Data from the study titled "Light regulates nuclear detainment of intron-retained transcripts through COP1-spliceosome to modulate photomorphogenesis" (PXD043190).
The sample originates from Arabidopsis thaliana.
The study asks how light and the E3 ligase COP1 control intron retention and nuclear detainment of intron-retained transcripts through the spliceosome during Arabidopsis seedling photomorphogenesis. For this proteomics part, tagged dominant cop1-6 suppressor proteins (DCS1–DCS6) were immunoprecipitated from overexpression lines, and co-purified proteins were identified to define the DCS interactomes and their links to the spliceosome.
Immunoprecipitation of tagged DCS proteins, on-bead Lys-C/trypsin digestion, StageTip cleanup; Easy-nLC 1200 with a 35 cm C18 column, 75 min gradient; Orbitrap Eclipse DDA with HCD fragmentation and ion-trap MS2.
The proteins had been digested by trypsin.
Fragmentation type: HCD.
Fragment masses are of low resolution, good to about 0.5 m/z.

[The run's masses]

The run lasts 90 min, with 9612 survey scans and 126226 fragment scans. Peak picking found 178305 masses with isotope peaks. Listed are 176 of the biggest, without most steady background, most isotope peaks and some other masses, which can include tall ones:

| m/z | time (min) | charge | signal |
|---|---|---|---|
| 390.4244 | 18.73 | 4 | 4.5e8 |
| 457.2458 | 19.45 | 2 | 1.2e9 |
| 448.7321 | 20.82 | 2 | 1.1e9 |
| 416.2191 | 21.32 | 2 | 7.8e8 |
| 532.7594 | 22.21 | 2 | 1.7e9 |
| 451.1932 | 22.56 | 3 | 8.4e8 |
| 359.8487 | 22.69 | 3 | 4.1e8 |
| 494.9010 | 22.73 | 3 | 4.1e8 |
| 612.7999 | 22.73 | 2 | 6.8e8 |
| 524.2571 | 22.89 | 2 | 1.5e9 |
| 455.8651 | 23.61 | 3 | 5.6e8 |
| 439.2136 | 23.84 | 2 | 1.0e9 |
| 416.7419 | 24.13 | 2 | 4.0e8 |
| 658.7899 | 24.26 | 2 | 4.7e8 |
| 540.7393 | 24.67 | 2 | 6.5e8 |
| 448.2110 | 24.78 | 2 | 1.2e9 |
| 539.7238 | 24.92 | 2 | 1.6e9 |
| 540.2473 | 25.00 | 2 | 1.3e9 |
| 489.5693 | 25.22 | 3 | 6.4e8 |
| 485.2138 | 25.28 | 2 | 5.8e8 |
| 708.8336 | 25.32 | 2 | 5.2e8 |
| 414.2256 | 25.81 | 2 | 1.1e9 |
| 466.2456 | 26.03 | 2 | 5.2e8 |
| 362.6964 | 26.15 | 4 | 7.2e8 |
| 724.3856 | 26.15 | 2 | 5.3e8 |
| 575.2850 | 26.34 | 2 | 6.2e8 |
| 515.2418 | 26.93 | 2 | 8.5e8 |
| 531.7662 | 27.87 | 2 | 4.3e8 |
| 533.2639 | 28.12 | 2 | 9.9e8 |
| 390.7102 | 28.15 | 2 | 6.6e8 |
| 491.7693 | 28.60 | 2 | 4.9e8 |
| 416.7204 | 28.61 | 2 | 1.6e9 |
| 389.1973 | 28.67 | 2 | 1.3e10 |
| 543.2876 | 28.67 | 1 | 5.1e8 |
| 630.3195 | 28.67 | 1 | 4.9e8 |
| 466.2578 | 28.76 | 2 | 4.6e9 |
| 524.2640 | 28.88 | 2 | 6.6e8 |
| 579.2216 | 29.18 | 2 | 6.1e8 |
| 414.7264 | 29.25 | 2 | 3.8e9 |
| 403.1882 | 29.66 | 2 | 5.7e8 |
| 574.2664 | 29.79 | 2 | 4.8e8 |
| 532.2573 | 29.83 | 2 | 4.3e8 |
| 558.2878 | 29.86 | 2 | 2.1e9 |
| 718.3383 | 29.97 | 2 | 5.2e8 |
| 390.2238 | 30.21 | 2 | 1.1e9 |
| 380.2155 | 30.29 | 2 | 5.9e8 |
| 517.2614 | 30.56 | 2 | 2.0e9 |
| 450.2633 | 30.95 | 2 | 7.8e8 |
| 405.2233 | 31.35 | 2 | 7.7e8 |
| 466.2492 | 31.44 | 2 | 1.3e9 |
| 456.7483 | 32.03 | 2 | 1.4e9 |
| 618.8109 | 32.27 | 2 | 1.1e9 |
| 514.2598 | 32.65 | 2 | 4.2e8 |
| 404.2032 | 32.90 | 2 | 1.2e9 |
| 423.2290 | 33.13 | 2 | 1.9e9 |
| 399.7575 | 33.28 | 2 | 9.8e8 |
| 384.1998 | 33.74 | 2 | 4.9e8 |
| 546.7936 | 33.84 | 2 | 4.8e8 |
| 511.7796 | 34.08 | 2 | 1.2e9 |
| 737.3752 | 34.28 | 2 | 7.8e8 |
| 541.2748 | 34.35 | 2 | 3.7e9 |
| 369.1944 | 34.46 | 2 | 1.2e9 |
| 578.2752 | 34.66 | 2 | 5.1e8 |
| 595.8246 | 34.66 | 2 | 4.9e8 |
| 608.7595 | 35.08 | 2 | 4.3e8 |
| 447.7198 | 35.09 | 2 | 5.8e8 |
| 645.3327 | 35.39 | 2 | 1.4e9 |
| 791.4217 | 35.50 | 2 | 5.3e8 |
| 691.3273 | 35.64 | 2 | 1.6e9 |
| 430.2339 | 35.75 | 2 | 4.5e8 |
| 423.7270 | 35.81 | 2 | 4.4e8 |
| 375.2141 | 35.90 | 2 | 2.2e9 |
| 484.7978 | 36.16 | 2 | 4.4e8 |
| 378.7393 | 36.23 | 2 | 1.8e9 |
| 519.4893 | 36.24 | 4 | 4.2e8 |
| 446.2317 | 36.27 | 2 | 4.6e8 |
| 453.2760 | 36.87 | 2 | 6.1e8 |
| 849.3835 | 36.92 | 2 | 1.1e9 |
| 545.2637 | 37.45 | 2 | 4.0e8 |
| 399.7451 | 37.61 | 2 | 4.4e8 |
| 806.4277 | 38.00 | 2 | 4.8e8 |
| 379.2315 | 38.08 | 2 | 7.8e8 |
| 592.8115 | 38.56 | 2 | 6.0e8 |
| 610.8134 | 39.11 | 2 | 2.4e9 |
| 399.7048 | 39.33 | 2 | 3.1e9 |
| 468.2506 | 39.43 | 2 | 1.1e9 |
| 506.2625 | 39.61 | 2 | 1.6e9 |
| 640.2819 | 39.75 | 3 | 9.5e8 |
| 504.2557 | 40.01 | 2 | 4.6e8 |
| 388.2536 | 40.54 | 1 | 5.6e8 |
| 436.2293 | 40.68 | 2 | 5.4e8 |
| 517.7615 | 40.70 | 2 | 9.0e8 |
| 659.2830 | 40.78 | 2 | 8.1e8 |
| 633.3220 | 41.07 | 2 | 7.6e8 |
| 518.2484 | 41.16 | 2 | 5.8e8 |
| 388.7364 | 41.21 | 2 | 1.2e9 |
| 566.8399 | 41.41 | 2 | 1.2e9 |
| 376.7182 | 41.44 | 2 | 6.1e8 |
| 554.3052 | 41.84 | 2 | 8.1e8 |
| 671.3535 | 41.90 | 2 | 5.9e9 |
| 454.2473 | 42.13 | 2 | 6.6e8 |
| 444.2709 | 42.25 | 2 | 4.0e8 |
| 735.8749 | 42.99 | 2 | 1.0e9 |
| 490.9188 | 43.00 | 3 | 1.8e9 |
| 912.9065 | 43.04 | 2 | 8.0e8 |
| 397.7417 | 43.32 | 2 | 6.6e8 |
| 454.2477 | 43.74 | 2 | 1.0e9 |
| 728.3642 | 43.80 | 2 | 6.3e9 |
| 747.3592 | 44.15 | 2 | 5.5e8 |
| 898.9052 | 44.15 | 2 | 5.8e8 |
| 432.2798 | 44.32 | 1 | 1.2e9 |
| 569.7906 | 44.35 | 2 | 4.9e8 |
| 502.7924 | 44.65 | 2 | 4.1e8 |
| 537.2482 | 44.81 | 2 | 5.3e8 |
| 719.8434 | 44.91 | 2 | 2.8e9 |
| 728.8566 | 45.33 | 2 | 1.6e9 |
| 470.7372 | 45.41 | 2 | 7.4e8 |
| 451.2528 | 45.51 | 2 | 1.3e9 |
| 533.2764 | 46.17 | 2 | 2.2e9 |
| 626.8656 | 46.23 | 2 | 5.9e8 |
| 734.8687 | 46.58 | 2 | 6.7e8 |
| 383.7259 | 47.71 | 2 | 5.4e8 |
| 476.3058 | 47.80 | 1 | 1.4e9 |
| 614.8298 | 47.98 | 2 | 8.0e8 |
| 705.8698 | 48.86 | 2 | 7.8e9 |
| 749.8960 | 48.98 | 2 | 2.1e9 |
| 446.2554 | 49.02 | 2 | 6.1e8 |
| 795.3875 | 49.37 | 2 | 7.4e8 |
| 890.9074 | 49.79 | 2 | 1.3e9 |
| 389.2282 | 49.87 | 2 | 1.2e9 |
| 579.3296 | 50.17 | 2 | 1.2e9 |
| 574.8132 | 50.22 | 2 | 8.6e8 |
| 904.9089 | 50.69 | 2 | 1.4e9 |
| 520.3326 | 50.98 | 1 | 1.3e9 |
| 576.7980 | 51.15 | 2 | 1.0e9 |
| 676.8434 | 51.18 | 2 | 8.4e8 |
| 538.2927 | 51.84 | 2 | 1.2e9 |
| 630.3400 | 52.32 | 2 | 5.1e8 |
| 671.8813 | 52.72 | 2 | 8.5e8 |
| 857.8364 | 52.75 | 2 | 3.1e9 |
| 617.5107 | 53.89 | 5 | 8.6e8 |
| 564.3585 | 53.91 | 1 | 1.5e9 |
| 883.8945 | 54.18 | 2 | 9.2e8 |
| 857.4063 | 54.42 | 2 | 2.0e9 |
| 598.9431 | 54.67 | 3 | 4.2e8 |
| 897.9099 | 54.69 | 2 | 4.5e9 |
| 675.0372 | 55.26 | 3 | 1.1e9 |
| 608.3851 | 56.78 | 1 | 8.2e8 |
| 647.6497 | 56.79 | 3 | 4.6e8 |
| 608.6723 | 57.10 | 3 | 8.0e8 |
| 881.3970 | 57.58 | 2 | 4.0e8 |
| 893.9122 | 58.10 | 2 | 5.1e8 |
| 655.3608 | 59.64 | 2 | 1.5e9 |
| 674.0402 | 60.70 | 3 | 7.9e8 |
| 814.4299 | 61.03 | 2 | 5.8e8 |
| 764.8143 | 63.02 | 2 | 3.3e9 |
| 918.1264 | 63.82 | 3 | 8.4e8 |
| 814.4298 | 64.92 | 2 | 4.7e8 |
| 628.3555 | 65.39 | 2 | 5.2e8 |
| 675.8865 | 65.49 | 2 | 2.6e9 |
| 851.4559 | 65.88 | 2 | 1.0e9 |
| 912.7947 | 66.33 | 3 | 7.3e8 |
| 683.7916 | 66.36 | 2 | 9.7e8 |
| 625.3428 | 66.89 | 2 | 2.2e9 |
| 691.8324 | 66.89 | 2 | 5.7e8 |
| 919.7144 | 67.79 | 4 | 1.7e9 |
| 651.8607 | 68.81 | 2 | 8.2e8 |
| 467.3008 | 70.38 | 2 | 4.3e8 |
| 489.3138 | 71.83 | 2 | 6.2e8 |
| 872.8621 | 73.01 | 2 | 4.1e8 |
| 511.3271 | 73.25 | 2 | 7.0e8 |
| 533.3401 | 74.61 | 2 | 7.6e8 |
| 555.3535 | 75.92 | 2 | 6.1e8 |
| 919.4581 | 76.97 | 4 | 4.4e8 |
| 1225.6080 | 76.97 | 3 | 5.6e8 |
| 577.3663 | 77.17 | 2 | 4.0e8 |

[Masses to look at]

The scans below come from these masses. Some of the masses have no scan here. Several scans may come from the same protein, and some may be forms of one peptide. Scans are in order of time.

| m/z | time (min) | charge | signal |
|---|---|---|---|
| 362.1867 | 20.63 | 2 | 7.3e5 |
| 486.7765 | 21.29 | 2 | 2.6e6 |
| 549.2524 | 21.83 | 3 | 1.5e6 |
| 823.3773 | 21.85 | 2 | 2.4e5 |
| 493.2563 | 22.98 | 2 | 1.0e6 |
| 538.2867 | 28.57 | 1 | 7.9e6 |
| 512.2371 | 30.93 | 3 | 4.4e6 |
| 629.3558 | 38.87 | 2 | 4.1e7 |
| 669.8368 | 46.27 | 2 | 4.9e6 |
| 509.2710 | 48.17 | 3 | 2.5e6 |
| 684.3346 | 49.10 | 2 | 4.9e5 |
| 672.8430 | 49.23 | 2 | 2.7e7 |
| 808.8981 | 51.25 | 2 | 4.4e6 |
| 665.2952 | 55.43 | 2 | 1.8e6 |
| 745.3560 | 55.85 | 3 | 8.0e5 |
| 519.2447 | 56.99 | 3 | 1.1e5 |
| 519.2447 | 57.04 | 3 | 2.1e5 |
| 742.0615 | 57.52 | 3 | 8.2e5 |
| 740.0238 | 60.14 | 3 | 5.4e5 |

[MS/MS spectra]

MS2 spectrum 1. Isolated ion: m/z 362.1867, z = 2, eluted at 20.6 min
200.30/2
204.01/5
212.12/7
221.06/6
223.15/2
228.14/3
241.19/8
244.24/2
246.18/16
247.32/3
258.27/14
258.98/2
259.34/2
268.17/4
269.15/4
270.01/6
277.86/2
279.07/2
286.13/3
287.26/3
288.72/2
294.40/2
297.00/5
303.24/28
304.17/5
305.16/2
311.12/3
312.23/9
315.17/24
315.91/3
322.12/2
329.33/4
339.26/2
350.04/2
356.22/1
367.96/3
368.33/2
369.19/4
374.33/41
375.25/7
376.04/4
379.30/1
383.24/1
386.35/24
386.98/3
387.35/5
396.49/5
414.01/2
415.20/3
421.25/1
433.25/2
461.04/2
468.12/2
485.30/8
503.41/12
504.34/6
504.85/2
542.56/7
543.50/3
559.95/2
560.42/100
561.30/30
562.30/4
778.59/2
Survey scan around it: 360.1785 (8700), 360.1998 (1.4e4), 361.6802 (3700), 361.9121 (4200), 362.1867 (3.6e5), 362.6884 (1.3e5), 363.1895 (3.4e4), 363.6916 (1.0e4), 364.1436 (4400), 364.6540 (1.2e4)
Possible peptides:
1. YGEAGVK, probability 0.99
Peaks accounted for: 560.42 [y6+], 374.33 [y4+], 561.30 [y6+ isotope], 303.24 [y3+], 246.18 [y2+], 503.41 [y5+], 485.30 [y5-H2O+], 375.25 [y4+ isotope], 221.06 [b2+], 228.14 [y2-H2O+], 286.13 [y3-NH3+]

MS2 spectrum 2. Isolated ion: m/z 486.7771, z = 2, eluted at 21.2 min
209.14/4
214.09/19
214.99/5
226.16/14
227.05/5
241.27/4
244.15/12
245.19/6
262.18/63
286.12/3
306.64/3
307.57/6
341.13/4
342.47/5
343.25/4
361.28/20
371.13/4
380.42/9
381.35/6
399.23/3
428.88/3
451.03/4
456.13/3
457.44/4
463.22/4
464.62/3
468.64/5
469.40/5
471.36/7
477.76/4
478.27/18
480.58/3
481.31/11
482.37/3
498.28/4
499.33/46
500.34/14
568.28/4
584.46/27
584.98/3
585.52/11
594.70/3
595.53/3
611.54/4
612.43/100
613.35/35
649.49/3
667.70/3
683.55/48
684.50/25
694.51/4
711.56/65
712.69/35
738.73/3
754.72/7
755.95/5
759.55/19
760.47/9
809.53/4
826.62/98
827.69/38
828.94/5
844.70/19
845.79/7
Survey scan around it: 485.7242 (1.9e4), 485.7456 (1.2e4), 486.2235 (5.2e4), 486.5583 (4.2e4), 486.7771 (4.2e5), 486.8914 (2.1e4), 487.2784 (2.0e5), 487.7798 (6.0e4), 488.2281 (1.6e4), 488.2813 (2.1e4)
Possible peptides:
1. GRPSTIVDK, probability 0.99
Peaks accounted for: 612.43 [b6+], 826.62 [b8+], 711.56 [b7+], 262.18 [y2+], 499.33 [b5+], 827.69 [b8+ isotope], 613.35 [b6+ isotope], 712.69 [b7+ isotope], 584.46 [a6+], 361.28 [y3+], 214.09 [b2+], 759.55 [y7+], 500.34 [b5+ isotope], 244.15 [y2-H2O+], 481.31 [b5-H2O+], 380.42 [y7++ or b4-H2O+], 760.47 [y7+ isotope], 471.36 [a5+], 694.51 [b7-NH3+], 809.53 [b8-NH3+]

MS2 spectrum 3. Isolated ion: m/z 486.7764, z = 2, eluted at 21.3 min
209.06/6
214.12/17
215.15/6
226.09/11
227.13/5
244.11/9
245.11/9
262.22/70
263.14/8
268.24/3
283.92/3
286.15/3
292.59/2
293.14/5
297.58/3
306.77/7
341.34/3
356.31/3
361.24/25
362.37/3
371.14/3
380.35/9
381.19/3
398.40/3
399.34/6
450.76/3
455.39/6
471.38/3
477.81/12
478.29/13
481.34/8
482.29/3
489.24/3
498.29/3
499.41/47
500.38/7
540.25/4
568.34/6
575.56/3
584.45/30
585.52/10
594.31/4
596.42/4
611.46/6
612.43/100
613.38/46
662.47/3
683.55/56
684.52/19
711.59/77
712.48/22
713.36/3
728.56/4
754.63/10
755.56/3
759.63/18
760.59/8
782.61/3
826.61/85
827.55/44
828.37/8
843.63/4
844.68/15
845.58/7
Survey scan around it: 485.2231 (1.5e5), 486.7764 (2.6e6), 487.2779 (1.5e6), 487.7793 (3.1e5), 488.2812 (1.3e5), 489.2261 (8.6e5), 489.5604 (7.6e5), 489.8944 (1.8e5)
The same precursor as scan 2 and at about the same time. The peaks in common include scan 2's b2+, b5+, b6+, b7+, b8+, y2+, y3+ and y7+.
Possible peptides:
1. GRPSTIVDK, probability 0.99
Peaks accounted for: 612.43 [b6+], 826.61 [b8+], 711.59 [b7+], 262.22 [y2+], 499.41 [b5+], 613.38 [b6+ isotope], 827.55 [b8+ isotope], 361.24 [y3+], 712.48 [b7+ isotope], 759.63 [y7+], 214.12 [b2+], 477.81 [parent-H2O++], 245.11 [y2-NH3+], 244.11 [y2-H2O+], 380.35 [b4-H2O+ or y7++], 760.59 [y7+ isotope], 481.34 [b5-H2O+], 500.38 [b5+ isotope], 293.14 [b3-H2O+], 575.56 [y5+], 362.37 [y3+ isotope], 398.40 [b4+], 662.47 [y6+]

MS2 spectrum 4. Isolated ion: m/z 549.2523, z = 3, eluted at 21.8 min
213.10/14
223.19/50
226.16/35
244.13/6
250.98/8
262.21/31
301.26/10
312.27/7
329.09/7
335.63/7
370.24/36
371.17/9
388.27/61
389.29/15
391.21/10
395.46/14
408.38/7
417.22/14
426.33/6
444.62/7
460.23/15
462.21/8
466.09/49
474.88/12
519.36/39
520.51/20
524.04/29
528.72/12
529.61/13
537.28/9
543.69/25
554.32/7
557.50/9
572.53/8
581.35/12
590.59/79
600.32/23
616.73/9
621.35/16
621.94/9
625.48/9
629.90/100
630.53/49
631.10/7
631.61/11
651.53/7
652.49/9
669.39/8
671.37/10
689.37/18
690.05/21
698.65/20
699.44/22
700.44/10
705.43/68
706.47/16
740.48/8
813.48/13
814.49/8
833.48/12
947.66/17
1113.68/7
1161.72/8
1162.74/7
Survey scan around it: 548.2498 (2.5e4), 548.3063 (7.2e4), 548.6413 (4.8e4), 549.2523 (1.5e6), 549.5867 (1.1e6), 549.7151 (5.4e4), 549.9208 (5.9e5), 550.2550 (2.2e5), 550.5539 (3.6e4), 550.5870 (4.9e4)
Possible peptides:
1. SYHPDVNKDAGAEDK, probability 0.99
Peaks accounted for: 629.90 [y12++], 705.43 [y7+], 388.27 [b3+], 223.19 [a2+], 466.09 [y13+++], 519.36 [y5+], 370.24 [b3-H2O+], 262.21 [y2+], 524.04 [y10++], 543.69 [parent-H2O+++], 600.32 [b5+], 699.44 [b6+], 698.65 [y13++], 947.66 [y9+], 706.47 [y7+ isotope], 389.29 [b3+ isotope], 417.22 [y8++], 813.48 [b7+], 528.72 [b9++], 581.35 [y11++], 833.48 [y8+], 391.21 [y3+], 700.44 [b6+ isotope], 371.17 [b3-H2O+ isotope], 1161.72 [y11+], 814.49 [b7+ isotope], 408.38 [y8-H2O++], 1162.74 [y11+ isotope]

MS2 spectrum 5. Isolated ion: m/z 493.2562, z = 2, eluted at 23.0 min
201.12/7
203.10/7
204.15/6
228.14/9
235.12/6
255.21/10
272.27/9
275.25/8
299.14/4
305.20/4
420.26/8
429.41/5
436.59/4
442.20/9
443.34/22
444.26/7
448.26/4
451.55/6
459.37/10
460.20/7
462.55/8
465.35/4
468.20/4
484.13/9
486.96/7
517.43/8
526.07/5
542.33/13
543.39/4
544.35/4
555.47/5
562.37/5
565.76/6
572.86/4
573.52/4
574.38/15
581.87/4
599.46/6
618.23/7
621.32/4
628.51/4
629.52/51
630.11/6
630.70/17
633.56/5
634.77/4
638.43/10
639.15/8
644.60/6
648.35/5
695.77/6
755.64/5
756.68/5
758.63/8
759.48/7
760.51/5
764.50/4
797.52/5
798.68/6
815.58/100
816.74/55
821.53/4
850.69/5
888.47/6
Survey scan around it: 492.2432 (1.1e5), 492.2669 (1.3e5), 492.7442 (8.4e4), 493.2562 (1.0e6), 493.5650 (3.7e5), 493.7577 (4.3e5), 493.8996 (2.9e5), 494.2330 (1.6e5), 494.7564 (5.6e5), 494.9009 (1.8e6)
Possible peptides:
1. AVGESVGNPR, probability 0.99
Peaks accounted for: 815.58 [y8+], 816.74 [y8+ isotope], 629.52 [y6+], 443.34 [y4+], 542.33 [y5+], 255.21 [y2-NH3+], 272.27 [y2+], 484.13 [parent-H2O++], 228.14 [b3+], 797.52 [y8-H2O+]

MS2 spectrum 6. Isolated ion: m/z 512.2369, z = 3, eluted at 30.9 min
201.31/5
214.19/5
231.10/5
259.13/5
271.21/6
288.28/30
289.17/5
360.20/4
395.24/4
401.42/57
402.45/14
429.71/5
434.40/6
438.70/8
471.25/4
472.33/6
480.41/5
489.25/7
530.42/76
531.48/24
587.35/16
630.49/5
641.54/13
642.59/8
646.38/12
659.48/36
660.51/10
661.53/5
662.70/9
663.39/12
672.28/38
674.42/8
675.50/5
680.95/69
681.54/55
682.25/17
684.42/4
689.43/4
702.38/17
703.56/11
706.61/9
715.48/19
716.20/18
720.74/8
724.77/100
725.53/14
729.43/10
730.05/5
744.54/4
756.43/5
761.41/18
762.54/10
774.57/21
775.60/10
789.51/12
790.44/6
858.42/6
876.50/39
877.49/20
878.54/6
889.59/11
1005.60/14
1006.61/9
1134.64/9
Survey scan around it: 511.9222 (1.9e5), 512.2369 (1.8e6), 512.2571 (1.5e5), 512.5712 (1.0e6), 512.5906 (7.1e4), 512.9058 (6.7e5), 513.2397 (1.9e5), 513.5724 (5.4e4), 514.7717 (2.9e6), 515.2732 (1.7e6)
Possible peptides:
1. ESAEIEKAM[Oxidation]EEPR, probability 0.65
Peaks accounted for: 530.42 [y4+ or b5+], 680.95 [b12++], 401.42 [y3+], 876.50 [y7+], 659.48 [b6+], 288.28 [b3+], 877.49 [y7+ isotope], 1005.60 [y8+ or b9+], 402.45 [y3+ isotope], 660.51 [b6+ isotope], 1134.64 [b10+], 201.31 [y3++]

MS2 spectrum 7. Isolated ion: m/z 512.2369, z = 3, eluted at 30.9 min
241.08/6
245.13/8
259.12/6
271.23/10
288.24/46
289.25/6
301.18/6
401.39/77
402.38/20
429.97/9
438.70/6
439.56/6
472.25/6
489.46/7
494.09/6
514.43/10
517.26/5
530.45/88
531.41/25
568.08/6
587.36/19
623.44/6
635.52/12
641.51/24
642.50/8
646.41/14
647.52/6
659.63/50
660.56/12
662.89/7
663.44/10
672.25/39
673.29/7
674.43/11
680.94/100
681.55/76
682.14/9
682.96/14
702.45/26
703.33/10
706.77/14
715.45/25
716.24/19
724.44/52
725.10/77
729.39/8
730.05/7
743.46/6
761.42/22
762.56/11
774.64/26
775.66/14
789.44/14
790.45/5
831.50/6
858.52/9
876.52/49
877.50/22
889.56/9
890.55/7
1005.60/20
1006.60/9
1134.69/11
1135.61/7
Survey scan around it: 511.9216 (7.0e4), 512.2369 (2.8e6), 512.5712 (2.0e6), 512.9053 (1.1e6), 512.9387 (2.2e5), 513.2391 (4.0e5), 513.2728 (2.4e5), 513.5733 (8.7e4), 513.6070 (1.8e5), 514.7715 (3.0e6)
Possible peptides:
1. ESAEIEKAM[Oxidation]EEPR, probability 0.35
Peaks accounted for: 680.94 [b12++], 530.45 [y4+], 401.39 [y3+], 659.63 [y11++ or b6+], 876.52 [y7+], 288.24 [b3+], 531.41 [y4+ isotope], 877.50 [y7+ isotope], 1005.60 [y8+ or b9+], 402.38 [y3+ isotope], 1134.69 [b10+], 429.97 [b8++ or y7-H2O++], 858.52 [b8+], 1135.61 [b10+ isotope], 568.08 [b10++], 623.44 [b11-H2O++]

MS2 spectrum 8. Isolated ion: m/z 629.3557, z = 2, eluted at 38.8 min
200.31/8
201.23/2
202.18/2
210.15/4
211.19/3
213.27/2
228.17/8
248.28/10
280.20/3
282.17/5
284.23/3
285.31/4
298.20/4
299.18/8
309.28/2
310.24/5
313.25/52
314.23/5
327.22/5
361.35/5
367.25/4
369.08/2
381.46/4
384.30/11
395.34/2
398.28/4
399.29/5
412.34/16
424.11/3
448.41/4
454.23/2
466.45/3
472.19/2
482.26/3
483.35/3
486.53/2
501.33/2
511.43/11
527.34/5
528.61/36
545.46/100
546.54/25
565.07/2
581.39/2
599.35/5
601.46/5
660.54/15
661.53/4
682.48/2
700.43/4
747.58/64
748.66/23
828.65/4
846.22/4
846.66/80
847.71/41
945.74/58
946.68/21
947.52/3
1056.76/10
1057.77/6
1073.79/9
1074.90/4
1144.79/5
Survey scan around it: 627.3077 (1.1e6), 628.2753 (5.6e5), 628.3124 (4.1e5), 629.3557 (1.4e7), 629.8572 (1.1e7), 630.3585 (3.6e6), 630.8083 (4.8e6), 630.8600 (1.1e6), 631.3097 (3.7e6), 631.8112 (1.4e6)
Possible peptides:
1. LAQVVSDPSLTK, probability 0.99
Peaks accounted for: 545.46 [y5+], 846.66 [y8+], 747.58 [y7+], 945.74 [y9+], 313.25 [b3+], 847.71 [y8+ isotope], 546.54 [y5+ isotope], 748.66 [y7+ isotope], 946.68 [y9+ isotope], 412.34 [b4+], 660.54 [y6+], 511.43 [b5+], 384.30 [a4+], 1056.76 [y10-NH3+], 248.28 [y2+], 1073.79 [y10+], 1057.77 [y10-NH3+ isotope], 361.35 [y3+], 1144.79 [y11+], 1074.90 [y10+ isotope], 448.41 [y4+], 285.31 [a3+], 828.65 [y8-H2O+], 661.53 [y6+ isotope], 395.34 [b4-NH3+], 581.39 [b6-NH3+]

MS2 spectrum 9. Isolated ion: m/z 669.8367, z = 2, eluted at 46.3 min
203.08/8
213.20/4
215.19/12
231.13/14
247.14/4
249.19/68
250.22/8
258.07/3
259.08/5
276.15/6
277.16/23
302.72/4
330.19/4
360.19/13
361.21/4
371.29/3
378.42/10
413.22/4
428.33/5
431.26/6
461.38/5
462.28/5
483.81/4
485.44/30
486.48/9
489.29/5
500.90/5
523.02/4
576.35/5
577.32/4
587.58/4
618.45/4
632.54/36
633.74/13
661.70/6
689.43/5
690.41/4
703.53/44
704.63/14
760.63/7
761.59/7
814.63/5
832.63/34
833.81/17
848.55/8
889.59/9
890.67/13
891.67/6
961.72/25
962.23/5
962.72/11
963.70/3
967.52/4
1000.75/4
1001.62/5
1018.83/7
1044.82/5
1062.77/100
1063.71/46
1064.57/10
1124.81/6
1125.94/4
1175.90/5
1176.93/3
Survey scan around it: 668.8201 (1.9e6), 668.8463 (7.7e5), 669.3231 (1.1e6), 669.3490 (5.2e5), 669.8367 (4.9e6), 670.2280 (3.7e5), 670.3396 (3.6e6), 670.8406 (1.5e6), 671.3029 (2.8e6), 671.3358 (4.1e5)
Possible peptides:
1. YITEEAFGGRPV, probability 0.99
Peaks accounted for: 1062.77 [y10+], 249.19 [a2+], 1063.71 [y10+ isotope], 703.53 [y7+], 632.54 [y6+], 832.63 [y8+], 485.44 [y5+], 961.72 [y9+], 277.16 [b2+], 833.81 [y8+ isotope], 704.63 [y7+ isotope], 360.19 [b3-H2O+], 215.19 [y2+], 378.42 [b3+], 486.48 [y5+ isotope], 1124.81 [b10+], 489.29 [b4-H2O+], 428.33 [y4+], 1175.90 [y11+], 1044.82 [y10-H2O+], 814.63 [y8-H2O+], 689.43 [b6-H2O+], 361.21 [b3-H2O+ isotope], 618.45 [b5-H2O+], 1125.94 [b10+ isotope], 1176.93 [y11+ isotope], 371.29 [y3+]

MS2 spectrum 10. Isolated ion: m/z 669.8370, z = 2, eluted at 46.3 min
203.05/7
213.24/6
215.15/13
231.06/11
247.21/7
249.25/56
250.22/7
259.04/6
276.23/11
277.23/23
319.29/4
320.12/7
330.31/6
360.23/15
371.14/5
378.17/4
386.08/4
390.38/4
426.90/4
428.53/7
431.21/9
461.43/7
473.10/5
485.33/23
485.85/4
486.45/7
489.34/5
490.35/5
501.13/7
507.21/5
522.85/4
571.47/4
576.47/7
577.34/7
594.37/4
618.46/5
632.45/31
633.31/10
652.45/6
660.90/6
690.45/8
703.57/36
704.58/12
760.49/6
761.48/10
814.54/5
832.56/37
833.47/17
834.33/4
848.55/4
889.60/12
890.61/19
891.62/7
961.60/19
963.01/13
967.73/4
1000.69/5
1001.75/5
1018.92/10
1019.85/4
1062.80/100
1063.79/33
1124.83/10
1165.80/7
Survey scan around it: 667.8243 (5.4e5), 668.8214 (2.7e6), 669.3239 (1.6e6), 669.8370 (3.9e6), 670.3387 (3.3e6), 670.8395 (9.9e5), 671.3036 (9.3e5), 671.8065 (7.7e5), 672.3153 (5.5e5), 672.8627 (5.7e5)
Same precursor as scan 9 and at about the same time. Recurring here: that scan's y2+, y4+, y5+, y6+, y7+, y8+, y9+ and y10+.
Possible peptides:
1. YITEEAFGGRPV, probability 0.99
Peaks accounted for: 1062.80 [y10+], 249.25 [a2+], 832.56 [y8+], 703.57 [y7+], 1063.79 [y10+ isotope], 632.45 [y6+], 277.23 [b2+], 485.33 [y5+], 961.60 [y9+], 833.47 [y8+ isotope], 360.23 [b3-H2O+], 215.15 [y2+], 704.58 [y7+ isotope], 1124.83 [b10+], 633.31 [y6+ isotope], 428.53 [y4+], 660.90 [parent-H2O++], 814.54 [y8-H2O+], 489.34 [b4-H2O+], 507.21 [b4+], 618.46 [b5-H2O+], 378.17 [b3+]

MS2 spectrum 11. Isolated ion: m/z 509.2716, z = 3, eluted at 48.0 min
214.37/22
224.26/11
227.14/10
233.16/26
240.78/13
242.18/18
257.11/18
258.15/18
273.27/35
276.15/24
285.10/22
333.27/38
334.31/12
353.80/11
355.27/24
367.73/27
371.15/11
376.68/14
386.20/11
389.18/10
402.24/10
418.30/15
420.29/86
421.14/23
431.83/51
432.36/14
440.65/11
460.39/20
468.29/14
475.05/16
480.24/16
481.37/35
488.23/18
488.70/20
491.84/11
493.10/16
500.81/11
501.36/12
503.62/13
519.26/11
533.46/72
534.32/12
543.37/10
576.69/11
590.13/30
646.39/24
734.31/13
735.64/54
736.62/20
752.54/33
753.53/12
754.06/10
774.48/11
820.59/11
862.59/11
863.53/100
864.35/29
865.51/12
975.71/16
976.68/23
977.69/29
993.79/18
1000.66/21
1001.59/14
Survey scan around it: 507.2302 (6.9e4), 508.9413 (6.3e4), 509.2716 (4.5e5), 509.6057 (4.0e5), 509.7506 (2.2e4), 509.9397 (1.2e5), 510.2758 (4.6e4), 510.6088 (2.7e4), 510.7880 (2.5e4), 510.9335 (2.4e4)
Possible peptides:
1. QLFHPEQLISGKE, probability 0.99
Peaks accounted for: 420.29 [y4+], 533.46 [y5+], 431.83 [b7-H2O++], 333.27 [y3+], 752.54 [b6+], 646.39 [y6+], 276.15 [y2+], 421.14 [y4+ isotope], 1000.66 [y9+], 242.18 [b2+], 993.79 [b8+], 376.68 [b6++], 1001.59 [y9+ isotope], 503.62 [parent-H2O+++], 753.53 [b6+ isotope], 534.32 [y5+ isotope], 500.81 [y9++], 224.26 [b2-H2O+], 774.48 [y7+], 389.18 [b3+], 402.24 [y4-H2O+]

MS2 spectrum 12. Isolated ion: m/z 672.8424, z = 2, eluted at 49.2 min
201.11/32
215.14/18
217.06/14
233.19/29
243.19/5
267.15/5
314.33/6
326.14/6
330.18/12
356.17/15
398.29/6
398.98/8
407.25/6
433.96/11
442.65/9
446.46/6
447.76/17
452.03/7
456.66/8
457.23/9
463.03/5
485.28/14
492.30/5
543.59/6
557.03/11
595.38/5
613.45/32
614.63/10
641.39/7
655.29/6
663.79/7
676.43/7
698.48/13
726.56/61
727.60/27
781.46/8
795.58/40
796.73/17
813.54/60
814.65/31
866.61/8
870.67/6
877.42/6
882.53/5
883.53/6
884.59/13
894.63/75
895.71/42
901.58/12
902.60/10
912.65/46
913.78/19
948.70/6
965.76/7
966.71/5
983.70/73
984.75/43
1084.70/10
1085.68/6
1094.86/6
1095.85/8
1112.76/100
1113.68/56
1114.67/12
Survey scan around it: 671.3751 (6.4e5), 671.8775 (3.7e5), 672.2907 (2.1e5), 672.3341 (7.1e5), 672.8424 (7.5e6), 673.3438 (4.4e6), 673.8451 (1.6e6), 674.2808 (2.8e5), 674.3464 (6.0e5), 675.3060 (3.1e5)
Possible peptides:
1. AFHEQLSVAEIT, probability 0.99
Peaks accounted for: 1112.76 [b10+], 894.63 [b8-H2O+], 983.70 [b9+], 726.56 [b6+], 813.54 [b7+], 1113.68 [b10+ isotope], 912.65 [b8+], 984.75 [b9+ isotope], 895.71 [b8-H2O+ isotope], 795.58 [b7-H2O+], 613.45 [b5+], 814.65 [b7+ isotope], 233.19 [y2+], 727.60 [b6+ isotope], 913.78 [b8+ isotope], 796.73 [b7-H2O+ isotope], 485.28 [b4+], 884.59 [a8+], 698.48 [a6+], 557.03 [b10++], 614.63 [b5+ isotope], 1084.70 [a10+], 965.76 [b9-H2O+], 595.38 [b5-H2O+]

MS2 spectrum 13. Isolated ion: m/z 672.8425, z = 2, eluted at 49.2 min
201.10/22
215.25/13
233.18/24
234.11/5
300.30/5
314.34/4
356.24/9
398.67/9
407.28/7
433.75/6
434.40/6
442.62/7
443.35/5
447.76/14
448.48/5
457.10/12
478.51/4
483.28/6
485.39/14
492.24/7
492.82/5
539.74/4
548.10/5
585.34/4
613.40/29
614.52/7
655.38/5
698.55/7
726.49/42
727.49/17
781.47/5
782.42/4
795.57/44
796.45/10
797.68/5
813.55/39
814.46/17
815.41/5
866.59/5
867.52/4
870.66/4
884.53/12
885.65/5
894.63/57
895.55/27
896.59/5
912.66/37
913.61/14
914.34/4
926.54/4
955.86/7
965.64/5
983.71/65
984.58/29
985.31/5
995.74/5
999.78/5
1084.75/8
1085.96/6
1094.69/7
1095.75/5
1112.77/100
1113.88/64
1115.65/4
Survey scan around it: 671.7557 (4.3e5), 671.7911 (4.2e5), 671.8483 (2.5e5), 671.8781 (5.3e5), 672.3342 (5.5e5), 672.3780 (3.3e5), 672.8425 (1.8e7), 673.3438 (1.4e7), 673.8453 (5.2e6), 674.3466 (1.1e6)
The same precursor as scan 12 and at about the same time. Recurring here: that scan's b4+, b5+, b6+, b7+, b8+, b9+, b10+ and y2+.
Possible peptides:
1. AFHEQLSVAEIT, probability 0.99
Peaks accounted for: 1112.77 [b10+], 983.71 [b9+], 1113.88 [b10+ isotope], 894.63 [b8-H2O+], 795.57 [b7-H2O+], 726.49 [b6+], 813.55 [b7+], 912.66 [b8+], 613.40 [b5+], 984.58 [b9+ isotope], 233.18 [y2+], 201.10 [b2-H2O+], 727.49 [b6+ isotope], 814.46 [b7+ isotope], 485.39 [b4+], 913.61 [b8+ isotope], 215.25 [y2-H2O+], 884.53 [a8+], 457.10 [b8++], 796.45 [b7-H2O+ isotope], 356.24 [b3+], 1084.75 [a10+], 698.55 [a6+], 1094.69 [b10-H2O+], 614.52 [b5+ isotope], 965.64 [b9-H2O+], 585.34 [a5+]

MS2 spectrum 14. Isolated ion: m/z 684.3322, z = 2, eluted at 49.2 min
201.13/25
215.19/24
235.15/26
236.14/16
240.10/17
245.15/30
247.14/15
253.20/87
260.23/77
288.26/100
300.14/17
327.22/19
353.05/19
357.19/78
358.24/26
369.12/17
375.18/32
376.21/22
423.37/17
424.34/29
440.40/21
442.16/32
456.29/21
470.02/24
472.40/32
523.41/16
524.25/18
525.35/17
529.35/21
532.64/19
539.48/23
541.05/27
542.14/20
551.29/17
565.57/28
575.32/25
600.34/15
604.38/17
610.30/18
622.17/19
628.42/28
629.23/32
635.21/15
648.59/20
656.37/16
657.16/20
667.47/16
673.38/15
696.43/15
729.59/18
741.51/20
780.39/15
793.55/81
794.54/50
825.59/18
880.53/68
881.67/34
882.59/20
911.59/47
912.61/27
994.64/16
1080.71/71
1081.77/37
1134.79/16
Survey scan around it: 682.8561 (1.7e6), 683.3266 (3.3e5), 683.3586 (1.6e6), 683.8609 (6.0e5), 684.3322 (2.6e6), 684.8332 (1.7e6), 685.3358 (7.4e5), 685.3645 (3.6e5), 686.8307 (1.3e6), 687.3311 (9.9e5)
Possible peptides:
1. TWSISPATGDVPH, probability 0.99
Peaks accounted for: 288.26 [b2+], 253.20 [y2+], 793.55 [y8+], 357.19 [b3-H2O+], 260.23 [a2+], 1080.71 [y11+], 880.53 [y9+], 794.54 [y8+ isotope], 1081.77 [y11+ isotope], 881.67 [y9+ isotope], 375.18 [b3+], 541.05 [y11++], 235.15 [y2-H2O+], 358.24 [b3-H2O+ isotope], 575.32 [b5+], 524.25 [y5+], 696.43 [y7+]

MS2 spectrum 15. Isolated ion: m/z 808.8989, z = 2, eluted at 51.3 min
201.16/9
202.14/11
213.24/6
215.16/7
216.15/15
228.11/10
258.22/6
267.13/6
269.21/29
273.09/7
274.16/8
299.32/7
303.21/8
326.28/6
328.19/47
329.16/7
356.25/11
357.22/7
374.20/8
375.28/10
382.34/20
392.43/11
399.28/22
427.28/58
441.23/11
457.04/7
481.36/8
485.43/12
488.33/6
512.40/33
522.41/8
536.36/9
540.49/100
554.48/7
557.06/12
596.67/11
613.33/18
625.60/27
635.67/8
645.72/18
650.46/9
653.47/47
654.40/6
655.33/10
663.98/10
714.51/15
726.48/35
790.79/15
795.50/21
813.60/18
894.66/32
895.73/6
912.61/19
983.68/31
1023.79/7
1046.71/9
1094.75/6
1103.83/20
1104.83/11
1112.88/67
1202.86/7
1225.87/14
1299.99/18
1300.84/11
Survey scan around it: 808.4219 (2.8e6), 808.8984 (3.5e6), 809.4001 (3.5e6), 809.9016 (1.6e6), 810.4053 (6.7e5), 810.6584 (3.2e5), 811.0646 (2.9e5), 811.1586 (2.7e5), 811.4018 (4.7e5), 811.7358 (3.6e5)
Against scan 13, the neutral mass is about 272.11 Da heavier. Recurring here: that scan's b4+, b5+, b6+, b7+, b8+, b8++, b9+ and b10+.
Possible peptides:
1. AFHEQLSVAEITNSA, probability 0.99
Peaks accounted for: 1112.88 [b10+], 328.19 [a3+], 726.48 [b6+], 894.66 [b8-H2O+], 983.68 [b9+], 795.50 [b7-H2O+], 912.61 [b8+], 813.60 [b7+], 613.33 [b5+], 1225.87 [b11+], 557.06 [b10++], 485.43 [b4+], 356.25 [b3+], 392.43 [y4+], 375.28 [y4-NH3+], 663.98 [b12++], 457.04 [b8++], 1094.75 [b10-H2O+], 488.33 [y5-NH3+]

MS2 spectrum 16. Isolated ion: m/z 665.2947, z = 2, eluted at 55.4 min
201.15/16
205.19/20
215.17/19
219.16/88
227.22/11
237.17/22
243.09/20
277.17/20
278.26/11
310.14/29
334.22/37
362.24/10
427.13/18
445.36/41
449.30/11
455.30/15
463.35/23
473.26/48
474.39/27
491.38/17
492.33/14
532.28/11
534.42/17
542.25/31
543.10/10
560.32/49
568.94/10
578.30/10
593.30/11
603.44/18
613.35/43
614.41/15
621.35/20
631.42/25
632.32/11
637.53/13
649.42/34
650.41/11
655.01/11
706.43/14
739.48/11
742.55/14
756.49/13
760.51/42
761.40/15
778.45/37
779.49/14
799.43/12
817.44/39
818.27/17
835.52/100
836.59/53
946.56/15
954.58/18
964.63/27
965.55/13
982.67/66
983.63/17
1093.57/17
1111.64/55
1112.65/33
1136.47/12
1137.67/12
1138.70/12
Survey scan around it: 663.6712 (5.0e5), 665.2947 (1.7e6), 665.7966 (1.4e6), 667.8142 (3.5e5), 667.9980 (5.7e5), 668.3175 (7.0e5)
Possible peptides:
1. EPTYSAEGFELS, probability 0.99
Peaks accounted for: 835.52 [b8+], 219.16 [y2+], 982.67 [b9+], 1111.64 [b10+], 836.59 [b8+ isotope], 560.32 [b5-H2O+], 473.26 [b4-H2O+], 817.44 [b8-H2O+], 778.45 [b7+], 649.42 [b6+], 1112.65 [b10+ isotope], 964.63 [b9-H2O+], 631.42 [b6-H2O+], 463.35 [a4+], 954.58 [a9+], 1093.57 [b10-H2O+], 818.27 [b8-H2O+ isotope], 534.42 [y5-H2O+], 983.63 [b9+ isotope], 491.38 [b4+], 779.49 [b7+ isotope], 965.55 [b9-H2O+ isotope], 227.22 [b2+], 632.32 [b6-H2O+ isotope], 650.41 [b6+ isotope], 578.30 [b5+]

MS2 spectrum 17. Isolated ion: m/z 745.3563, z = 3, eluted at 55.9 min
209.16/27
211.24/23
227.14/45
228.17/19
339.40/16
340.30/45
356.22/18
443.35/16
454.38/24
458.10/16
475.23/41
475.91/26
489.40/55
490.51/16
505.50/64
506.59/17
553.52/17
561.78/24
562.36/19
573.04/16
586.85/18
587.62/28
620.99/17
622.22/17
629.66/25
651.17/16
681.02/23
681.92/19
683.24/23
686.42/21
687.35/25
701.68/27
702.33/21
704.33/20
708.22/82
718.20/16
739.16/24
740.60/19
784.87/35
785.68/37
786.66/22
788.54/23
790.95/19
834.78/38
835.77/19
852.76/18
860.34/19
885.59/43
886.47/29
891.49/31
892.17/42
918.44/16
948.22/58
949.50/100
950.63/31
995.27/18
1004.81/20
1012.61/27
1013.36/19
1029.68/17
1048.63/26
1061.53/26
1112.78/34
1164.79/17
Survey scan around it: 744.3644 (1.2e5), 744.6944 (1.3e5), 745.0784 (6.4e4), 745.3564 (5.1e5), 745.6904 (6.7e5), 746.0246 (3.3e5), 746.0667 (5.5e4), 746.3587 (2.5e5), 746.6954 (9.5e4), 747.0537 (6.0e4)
Possible peptides:
1. LPELNVFGHDYPTM[Oxidation]DGSAVR, probability 0.99
Peaks accounted for: 949.50 [y9+], 948.22 [y17++], 489.40 [y5+], 340.30 [b3+], 834.78 [y15++], 784.87 [y14++], 1112.78 [y10+], 950.63 [y9+ isotope], 891.49 [y16++], 1012.61 [y18++], 561.78 [b10++], 683.24 [y12++ or b12-H2O++], 211.24 [b2+], 490.51 [y5+ isotope]

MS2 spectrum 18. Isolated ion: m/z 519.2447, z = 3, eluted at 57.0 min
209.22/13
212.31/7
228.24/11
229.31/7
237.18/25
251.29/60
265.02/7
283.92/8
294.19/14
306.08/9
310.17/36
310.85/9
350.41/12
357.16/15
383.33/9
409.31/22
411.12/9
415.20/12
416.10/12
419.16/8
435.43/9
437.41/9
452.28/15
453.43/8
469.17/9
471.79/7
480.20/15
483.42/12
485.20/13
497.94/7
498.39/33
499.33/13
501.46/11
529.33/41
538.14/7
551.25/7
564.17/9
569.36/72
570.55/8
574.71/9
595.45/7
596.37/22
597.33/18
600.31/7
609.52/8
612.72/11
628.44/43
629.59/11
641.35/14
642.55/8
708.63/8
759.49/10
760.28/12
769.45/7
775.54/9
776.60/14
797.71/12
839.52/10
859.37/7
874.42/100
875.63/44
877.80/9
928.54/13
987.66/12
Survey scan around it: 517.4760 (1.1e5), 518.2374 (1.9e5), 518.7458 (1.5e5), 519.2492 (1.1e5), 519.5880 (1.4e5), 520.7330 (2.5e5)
Possible peptides:
1. DYIHVMDLADGHVA, probability 0.99
Peaks accounted for: 874.42 [b7+], 569.36 [y6+], 251.29 [a2+], 628.44 [b5+], 529.33 [b4+], 498.39 [y5+], 928.54 [y9+], 499.33 [y5+ isotope], 987.66 [b8+], 629.59 [b5+ isotope], 759.49 [b6+], 383.33 [y4+], 570.55 [y6+ isotope]

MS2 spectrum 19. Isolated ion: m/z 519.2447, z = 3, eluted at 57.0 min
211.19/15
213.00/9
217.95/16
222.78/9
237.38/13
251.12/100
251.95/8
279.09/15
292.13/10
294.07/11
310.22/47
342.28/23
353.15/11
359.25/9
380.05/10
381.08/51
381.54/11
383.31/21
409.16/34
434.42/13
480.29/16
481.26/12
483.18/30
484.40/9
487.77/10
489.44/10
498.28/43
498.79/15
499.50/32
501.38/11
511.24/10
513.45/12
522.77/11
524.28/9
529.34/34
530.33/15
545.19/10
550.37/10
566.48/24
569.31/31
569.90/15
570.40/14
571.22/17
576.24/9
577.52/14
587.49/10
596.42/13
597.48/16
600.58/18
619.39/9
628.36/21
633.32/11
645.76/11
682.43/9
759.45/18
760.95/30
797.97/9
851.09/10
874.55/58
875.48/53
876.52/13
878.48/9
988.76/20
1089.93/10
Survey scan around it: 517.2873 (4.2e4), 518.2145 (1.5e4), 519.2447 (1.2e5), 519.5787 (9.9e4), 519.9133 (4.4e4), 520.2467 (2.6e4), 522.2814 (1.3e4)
The same precursor as scan 18 and at about the same time. The peaks in common include scan 18's b4+, b5+, b6+, b7+, y4+, y5+ and y6+.
Possible peptides:
1. DYIHVMDLADGHVA, probability 0.99
Peaks accounted for: 251.12 [a2+], 874.55 [b7+], 498.28 [y5+], 529.34 [b4+], 569.31 [y6+], 383.31 [y4+], 628.36 [b5+], 759.45 [b6+], 480.29 [y5-H2O+], 530.33 [b4+ isotope], 279.09 [b2+], 513.45 [parent-H2O+++], 501.38 [a4+], 587.49 [b10++], 682.43 [y7+]

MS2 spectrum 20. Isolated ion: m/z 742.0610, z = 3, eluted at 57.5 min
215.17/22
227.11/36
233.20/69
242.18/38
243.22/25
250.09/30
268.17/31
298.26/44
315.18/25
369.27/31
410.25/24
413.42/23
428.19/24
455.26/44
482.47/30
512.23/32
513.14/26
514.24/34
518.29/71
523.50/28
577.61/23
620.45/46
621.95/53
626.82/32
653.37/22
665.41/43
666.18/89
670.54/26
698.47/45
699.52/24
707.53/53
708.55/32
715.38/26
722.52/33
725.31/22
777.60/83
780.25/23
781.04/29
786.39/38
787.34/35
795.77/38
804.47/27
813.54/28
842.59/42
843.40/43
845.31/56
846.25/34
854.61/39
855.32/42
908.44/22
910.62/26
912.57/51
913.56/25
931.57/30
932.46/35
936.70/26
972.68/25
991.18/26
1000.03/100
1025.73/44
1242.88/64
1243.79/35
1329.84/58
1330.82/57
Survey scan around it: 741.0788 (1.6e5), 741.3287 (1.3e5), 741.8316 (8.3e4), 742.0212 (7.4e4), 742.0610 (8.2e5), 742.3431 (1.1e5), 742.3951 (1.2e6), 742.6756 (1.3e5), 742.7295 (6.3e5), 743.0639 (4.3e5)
Possible peptides:
1. VPTVDGEVDLKVPAGTQPSTTL, probability 0.90
2. LLGGSILQISPVDSHSPYGQR, probability 0.05
Peaks accounted for under the best match: 518.29 [y5+], 233.20 [y2+], 912.57 [b9+], 698.47 [b7+], 1025.73 [b10+], 298.26 [b3+], 626.82 [b12++], 512.23 [b5+], 781.04 [b16-H2O++], 804.47 [y8+], 972.68 [y10+], 913.56 [b9+ isotope], 699.52 [b7+ isotope], 577.61 [b11++], 215.17 [y2-H2O+]

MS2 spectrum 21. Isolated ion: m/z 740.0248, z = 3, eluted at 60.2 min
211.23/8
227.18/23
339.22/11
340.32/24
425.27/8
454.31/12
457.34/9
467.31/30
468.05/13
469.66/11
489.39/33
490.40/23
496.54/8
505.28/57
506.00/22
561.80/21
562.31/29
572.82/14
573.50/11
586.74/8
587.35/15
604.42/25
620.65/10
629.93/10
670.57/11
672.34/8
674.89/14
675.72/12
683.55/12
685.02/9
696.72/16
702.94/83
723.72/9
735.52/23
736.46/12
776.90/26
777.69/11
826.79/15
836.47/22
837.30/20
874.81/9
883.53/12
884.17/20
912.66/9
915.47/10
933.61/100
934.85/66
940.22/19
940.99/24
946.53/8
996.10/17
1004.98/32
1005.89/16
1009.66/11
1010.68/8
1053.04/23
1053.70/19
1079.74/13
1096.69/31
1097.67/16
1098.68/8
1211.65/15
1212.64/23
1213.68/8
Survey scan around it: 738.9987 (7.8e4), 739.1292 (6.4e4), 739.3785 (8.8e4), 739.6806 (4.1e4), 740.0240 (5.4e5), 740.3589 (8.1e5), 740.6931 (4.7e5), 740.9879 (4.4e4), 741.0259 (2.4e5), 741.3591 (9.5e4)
Compared with scan 17, the neutral mass is about 15.99 Da lighter. Shared peaks include that scan's b2+, b3+, b10++ and y5+. Shifted by that mass, divided by the ion's charge: scan 17's y9+ to 933.61, y10+ to 1096.69, y14++ to 776.90, y15++ to 826.79, y16++ to 883.53.
Possible peptides:
1. LPELNVFGHDYPTMDGSAVR, probability 0.99
Peaks accounted for: 933.61 [y9+], 489.39 [y5+], 1096.69 [y10+], 467.31 [y9++], 776.90 [y14++], 604.42 [y6+], 340.32 [b3+], 735.52 [y7+], 1053.04 [y19++], 836.47 [y8+], 561.80 [b10++], 940.22 [y17++], 1097.67 [y10+ isotope], 826.79 [y15++], 1211.65 [y11+], 674.89 [y12++], 883.53 [y16++], 736.46 [y7+ isotope], 469.66 [y13+++], 211.23 [b2+], 425.27 [a4+]

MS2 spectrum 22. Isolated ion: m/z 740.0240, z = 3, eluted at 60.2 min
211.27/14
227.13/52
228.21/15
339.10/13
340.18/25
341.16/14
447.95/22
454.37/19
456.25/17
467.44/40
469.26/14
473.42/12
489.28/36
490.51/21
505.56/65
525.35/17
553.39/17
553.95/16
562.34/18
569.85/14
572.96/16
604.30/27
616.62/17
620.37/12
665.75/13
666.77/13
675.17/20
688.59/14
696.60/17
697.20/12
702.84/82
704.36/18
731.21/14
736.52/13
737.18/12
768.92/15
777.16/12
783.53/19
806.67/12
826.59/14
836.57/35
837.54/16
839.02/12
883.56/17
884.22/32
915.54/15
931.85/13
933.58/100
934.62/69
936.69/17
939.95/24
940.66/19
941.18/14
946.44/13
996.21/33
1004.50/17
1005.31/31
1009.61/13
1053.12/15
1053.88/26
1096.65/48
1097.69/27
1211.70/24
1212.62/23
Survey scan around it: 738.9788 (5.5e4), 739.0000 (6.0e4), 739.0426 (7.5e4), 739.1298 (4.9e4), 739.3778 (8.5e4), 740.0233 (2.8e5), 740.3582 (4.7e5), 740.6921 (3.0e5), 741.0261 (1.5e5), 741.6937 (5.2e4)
The same precursor as scan 21 and at about the same time. The peaks in common include that scan's y10+, y11+, y12++, y14++, y15++, y16++, y17++ and y19++.
Possible peptides:
1. LPELNVFGHDYPTMDGSAVR, probability 0.99
Peaks accounted for: 933.58 [y9+], 934.62 [y9+ isotope], 1096.65 [y10+], 467.44 [y9++], 489.28 [y5+], 836.57 [y8+], 604.30 [y6+], 1097.69 [y10+ isotope], 340.18 [b3+], 939.95 [y17++], 1211.70 [y11+], 1212.62 [y11+ isotope], 675.17 [y12++], 883.56 [y16++], 1004.50 [y18++], 837.54 [y8+ isotope], 1053.12 [y19++], 915.54 [y9-H2O+], 826.59 [y15++], 211.27 [b2+], 777.16 [y14++]

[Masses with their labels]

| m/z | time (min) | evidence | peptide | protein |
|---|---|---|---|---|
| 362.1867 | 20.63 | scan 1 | YGEAGVK | Uncharacterized protein (A0A5S9Y0X2) |
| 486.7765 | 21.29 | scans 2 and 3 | GRPSTIVDK | ACCT2 |
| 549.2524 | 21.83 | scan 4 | SYHPDVNKDAGAEDK | Uncharacterized protein (A0A5S9Y0X2) |
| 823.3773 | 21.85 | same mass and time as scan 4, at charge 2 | SYHPDVNKDAGAEDK | Uncharacterized protein (A0A5S9Y0X2) |
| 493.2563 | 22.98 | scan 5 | AVGESVGNPR | UGE3 |
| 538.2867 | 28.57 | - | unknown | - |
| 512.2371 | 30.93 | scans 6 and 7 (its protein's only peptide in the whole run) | ESAEIEKAM[Oxidation]EEPR (uncertain) | F18N11.140, if the peptide is right (rests on one peptide) |
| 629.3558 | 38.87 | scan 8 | LAQVVSDPSLTK | PORB |
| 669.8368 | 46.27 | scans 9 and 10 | YITEEAFGGRPV | SYNO |
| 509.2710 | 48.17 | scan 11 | QLFHPEQLISGKE | TUBA2 (or a close relative) |
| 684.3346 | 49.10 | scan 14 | TWSISPATGDVPH | NSP1 |
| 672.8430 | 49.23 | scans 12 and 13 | AFHEQLSVAEIT | TUBA2 (or a close relative) |
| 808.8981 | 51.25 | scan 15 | AFHEQLSVAEITNSA | TUBA2 (or a close relative) |
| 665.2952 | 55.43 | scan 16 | EPTYSAEGFELS | PORB |
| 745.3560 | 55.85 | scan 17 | LPELNVFGHDYPTM[Oxidation]DGSAVR | UGE3 |
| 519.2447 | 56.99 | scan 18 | DYIHVMDLADGHVA | UGE3 |
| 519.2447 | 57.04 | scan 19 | DYIHVMDLADGHVA | UGE3 |
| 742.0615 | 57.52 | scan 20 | VPTVDGEVDLKVPAGTQPSTTL | Uncharacterized protein (A0A5S9Y0X2) |
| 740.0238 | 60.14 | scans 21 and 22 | LPELNVFGHDYPTMDGSAVR | UGE3 |

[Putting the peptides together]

- Scans 1, 4 and 20: 3 peptides of Uncharacterized protein (C24_LOCUS20762, A0A5S9Y0X2). These scans cover residues 130-144, 167-173 and 390-411 of its 466 residues.
- Scans 5, 17, 18, 19, 21 and 22: 3 peptides of Bifunctional UDP-glucose 4-epimerase and UDP-xylose 4-epimerase 3 (UGE3, Q8LDN8). These scans cover residues 95-104 and 221-254 of its 351 residues.
- Scans 8 and 16: 2 peptides of Protochlorophyllide reductase B, chloroplastic (PORB, P21218). These scans cover residues 183-194 and 348-359 of its 401 residues.
- Scans 11, 12, 13 and 15: 3 peptides of Tubulin alpha-2 chain (TUBA2, B9DGT7). These scans cover residues 85-97 and 281-295 of its 450 residues. Each could also come from a close relative.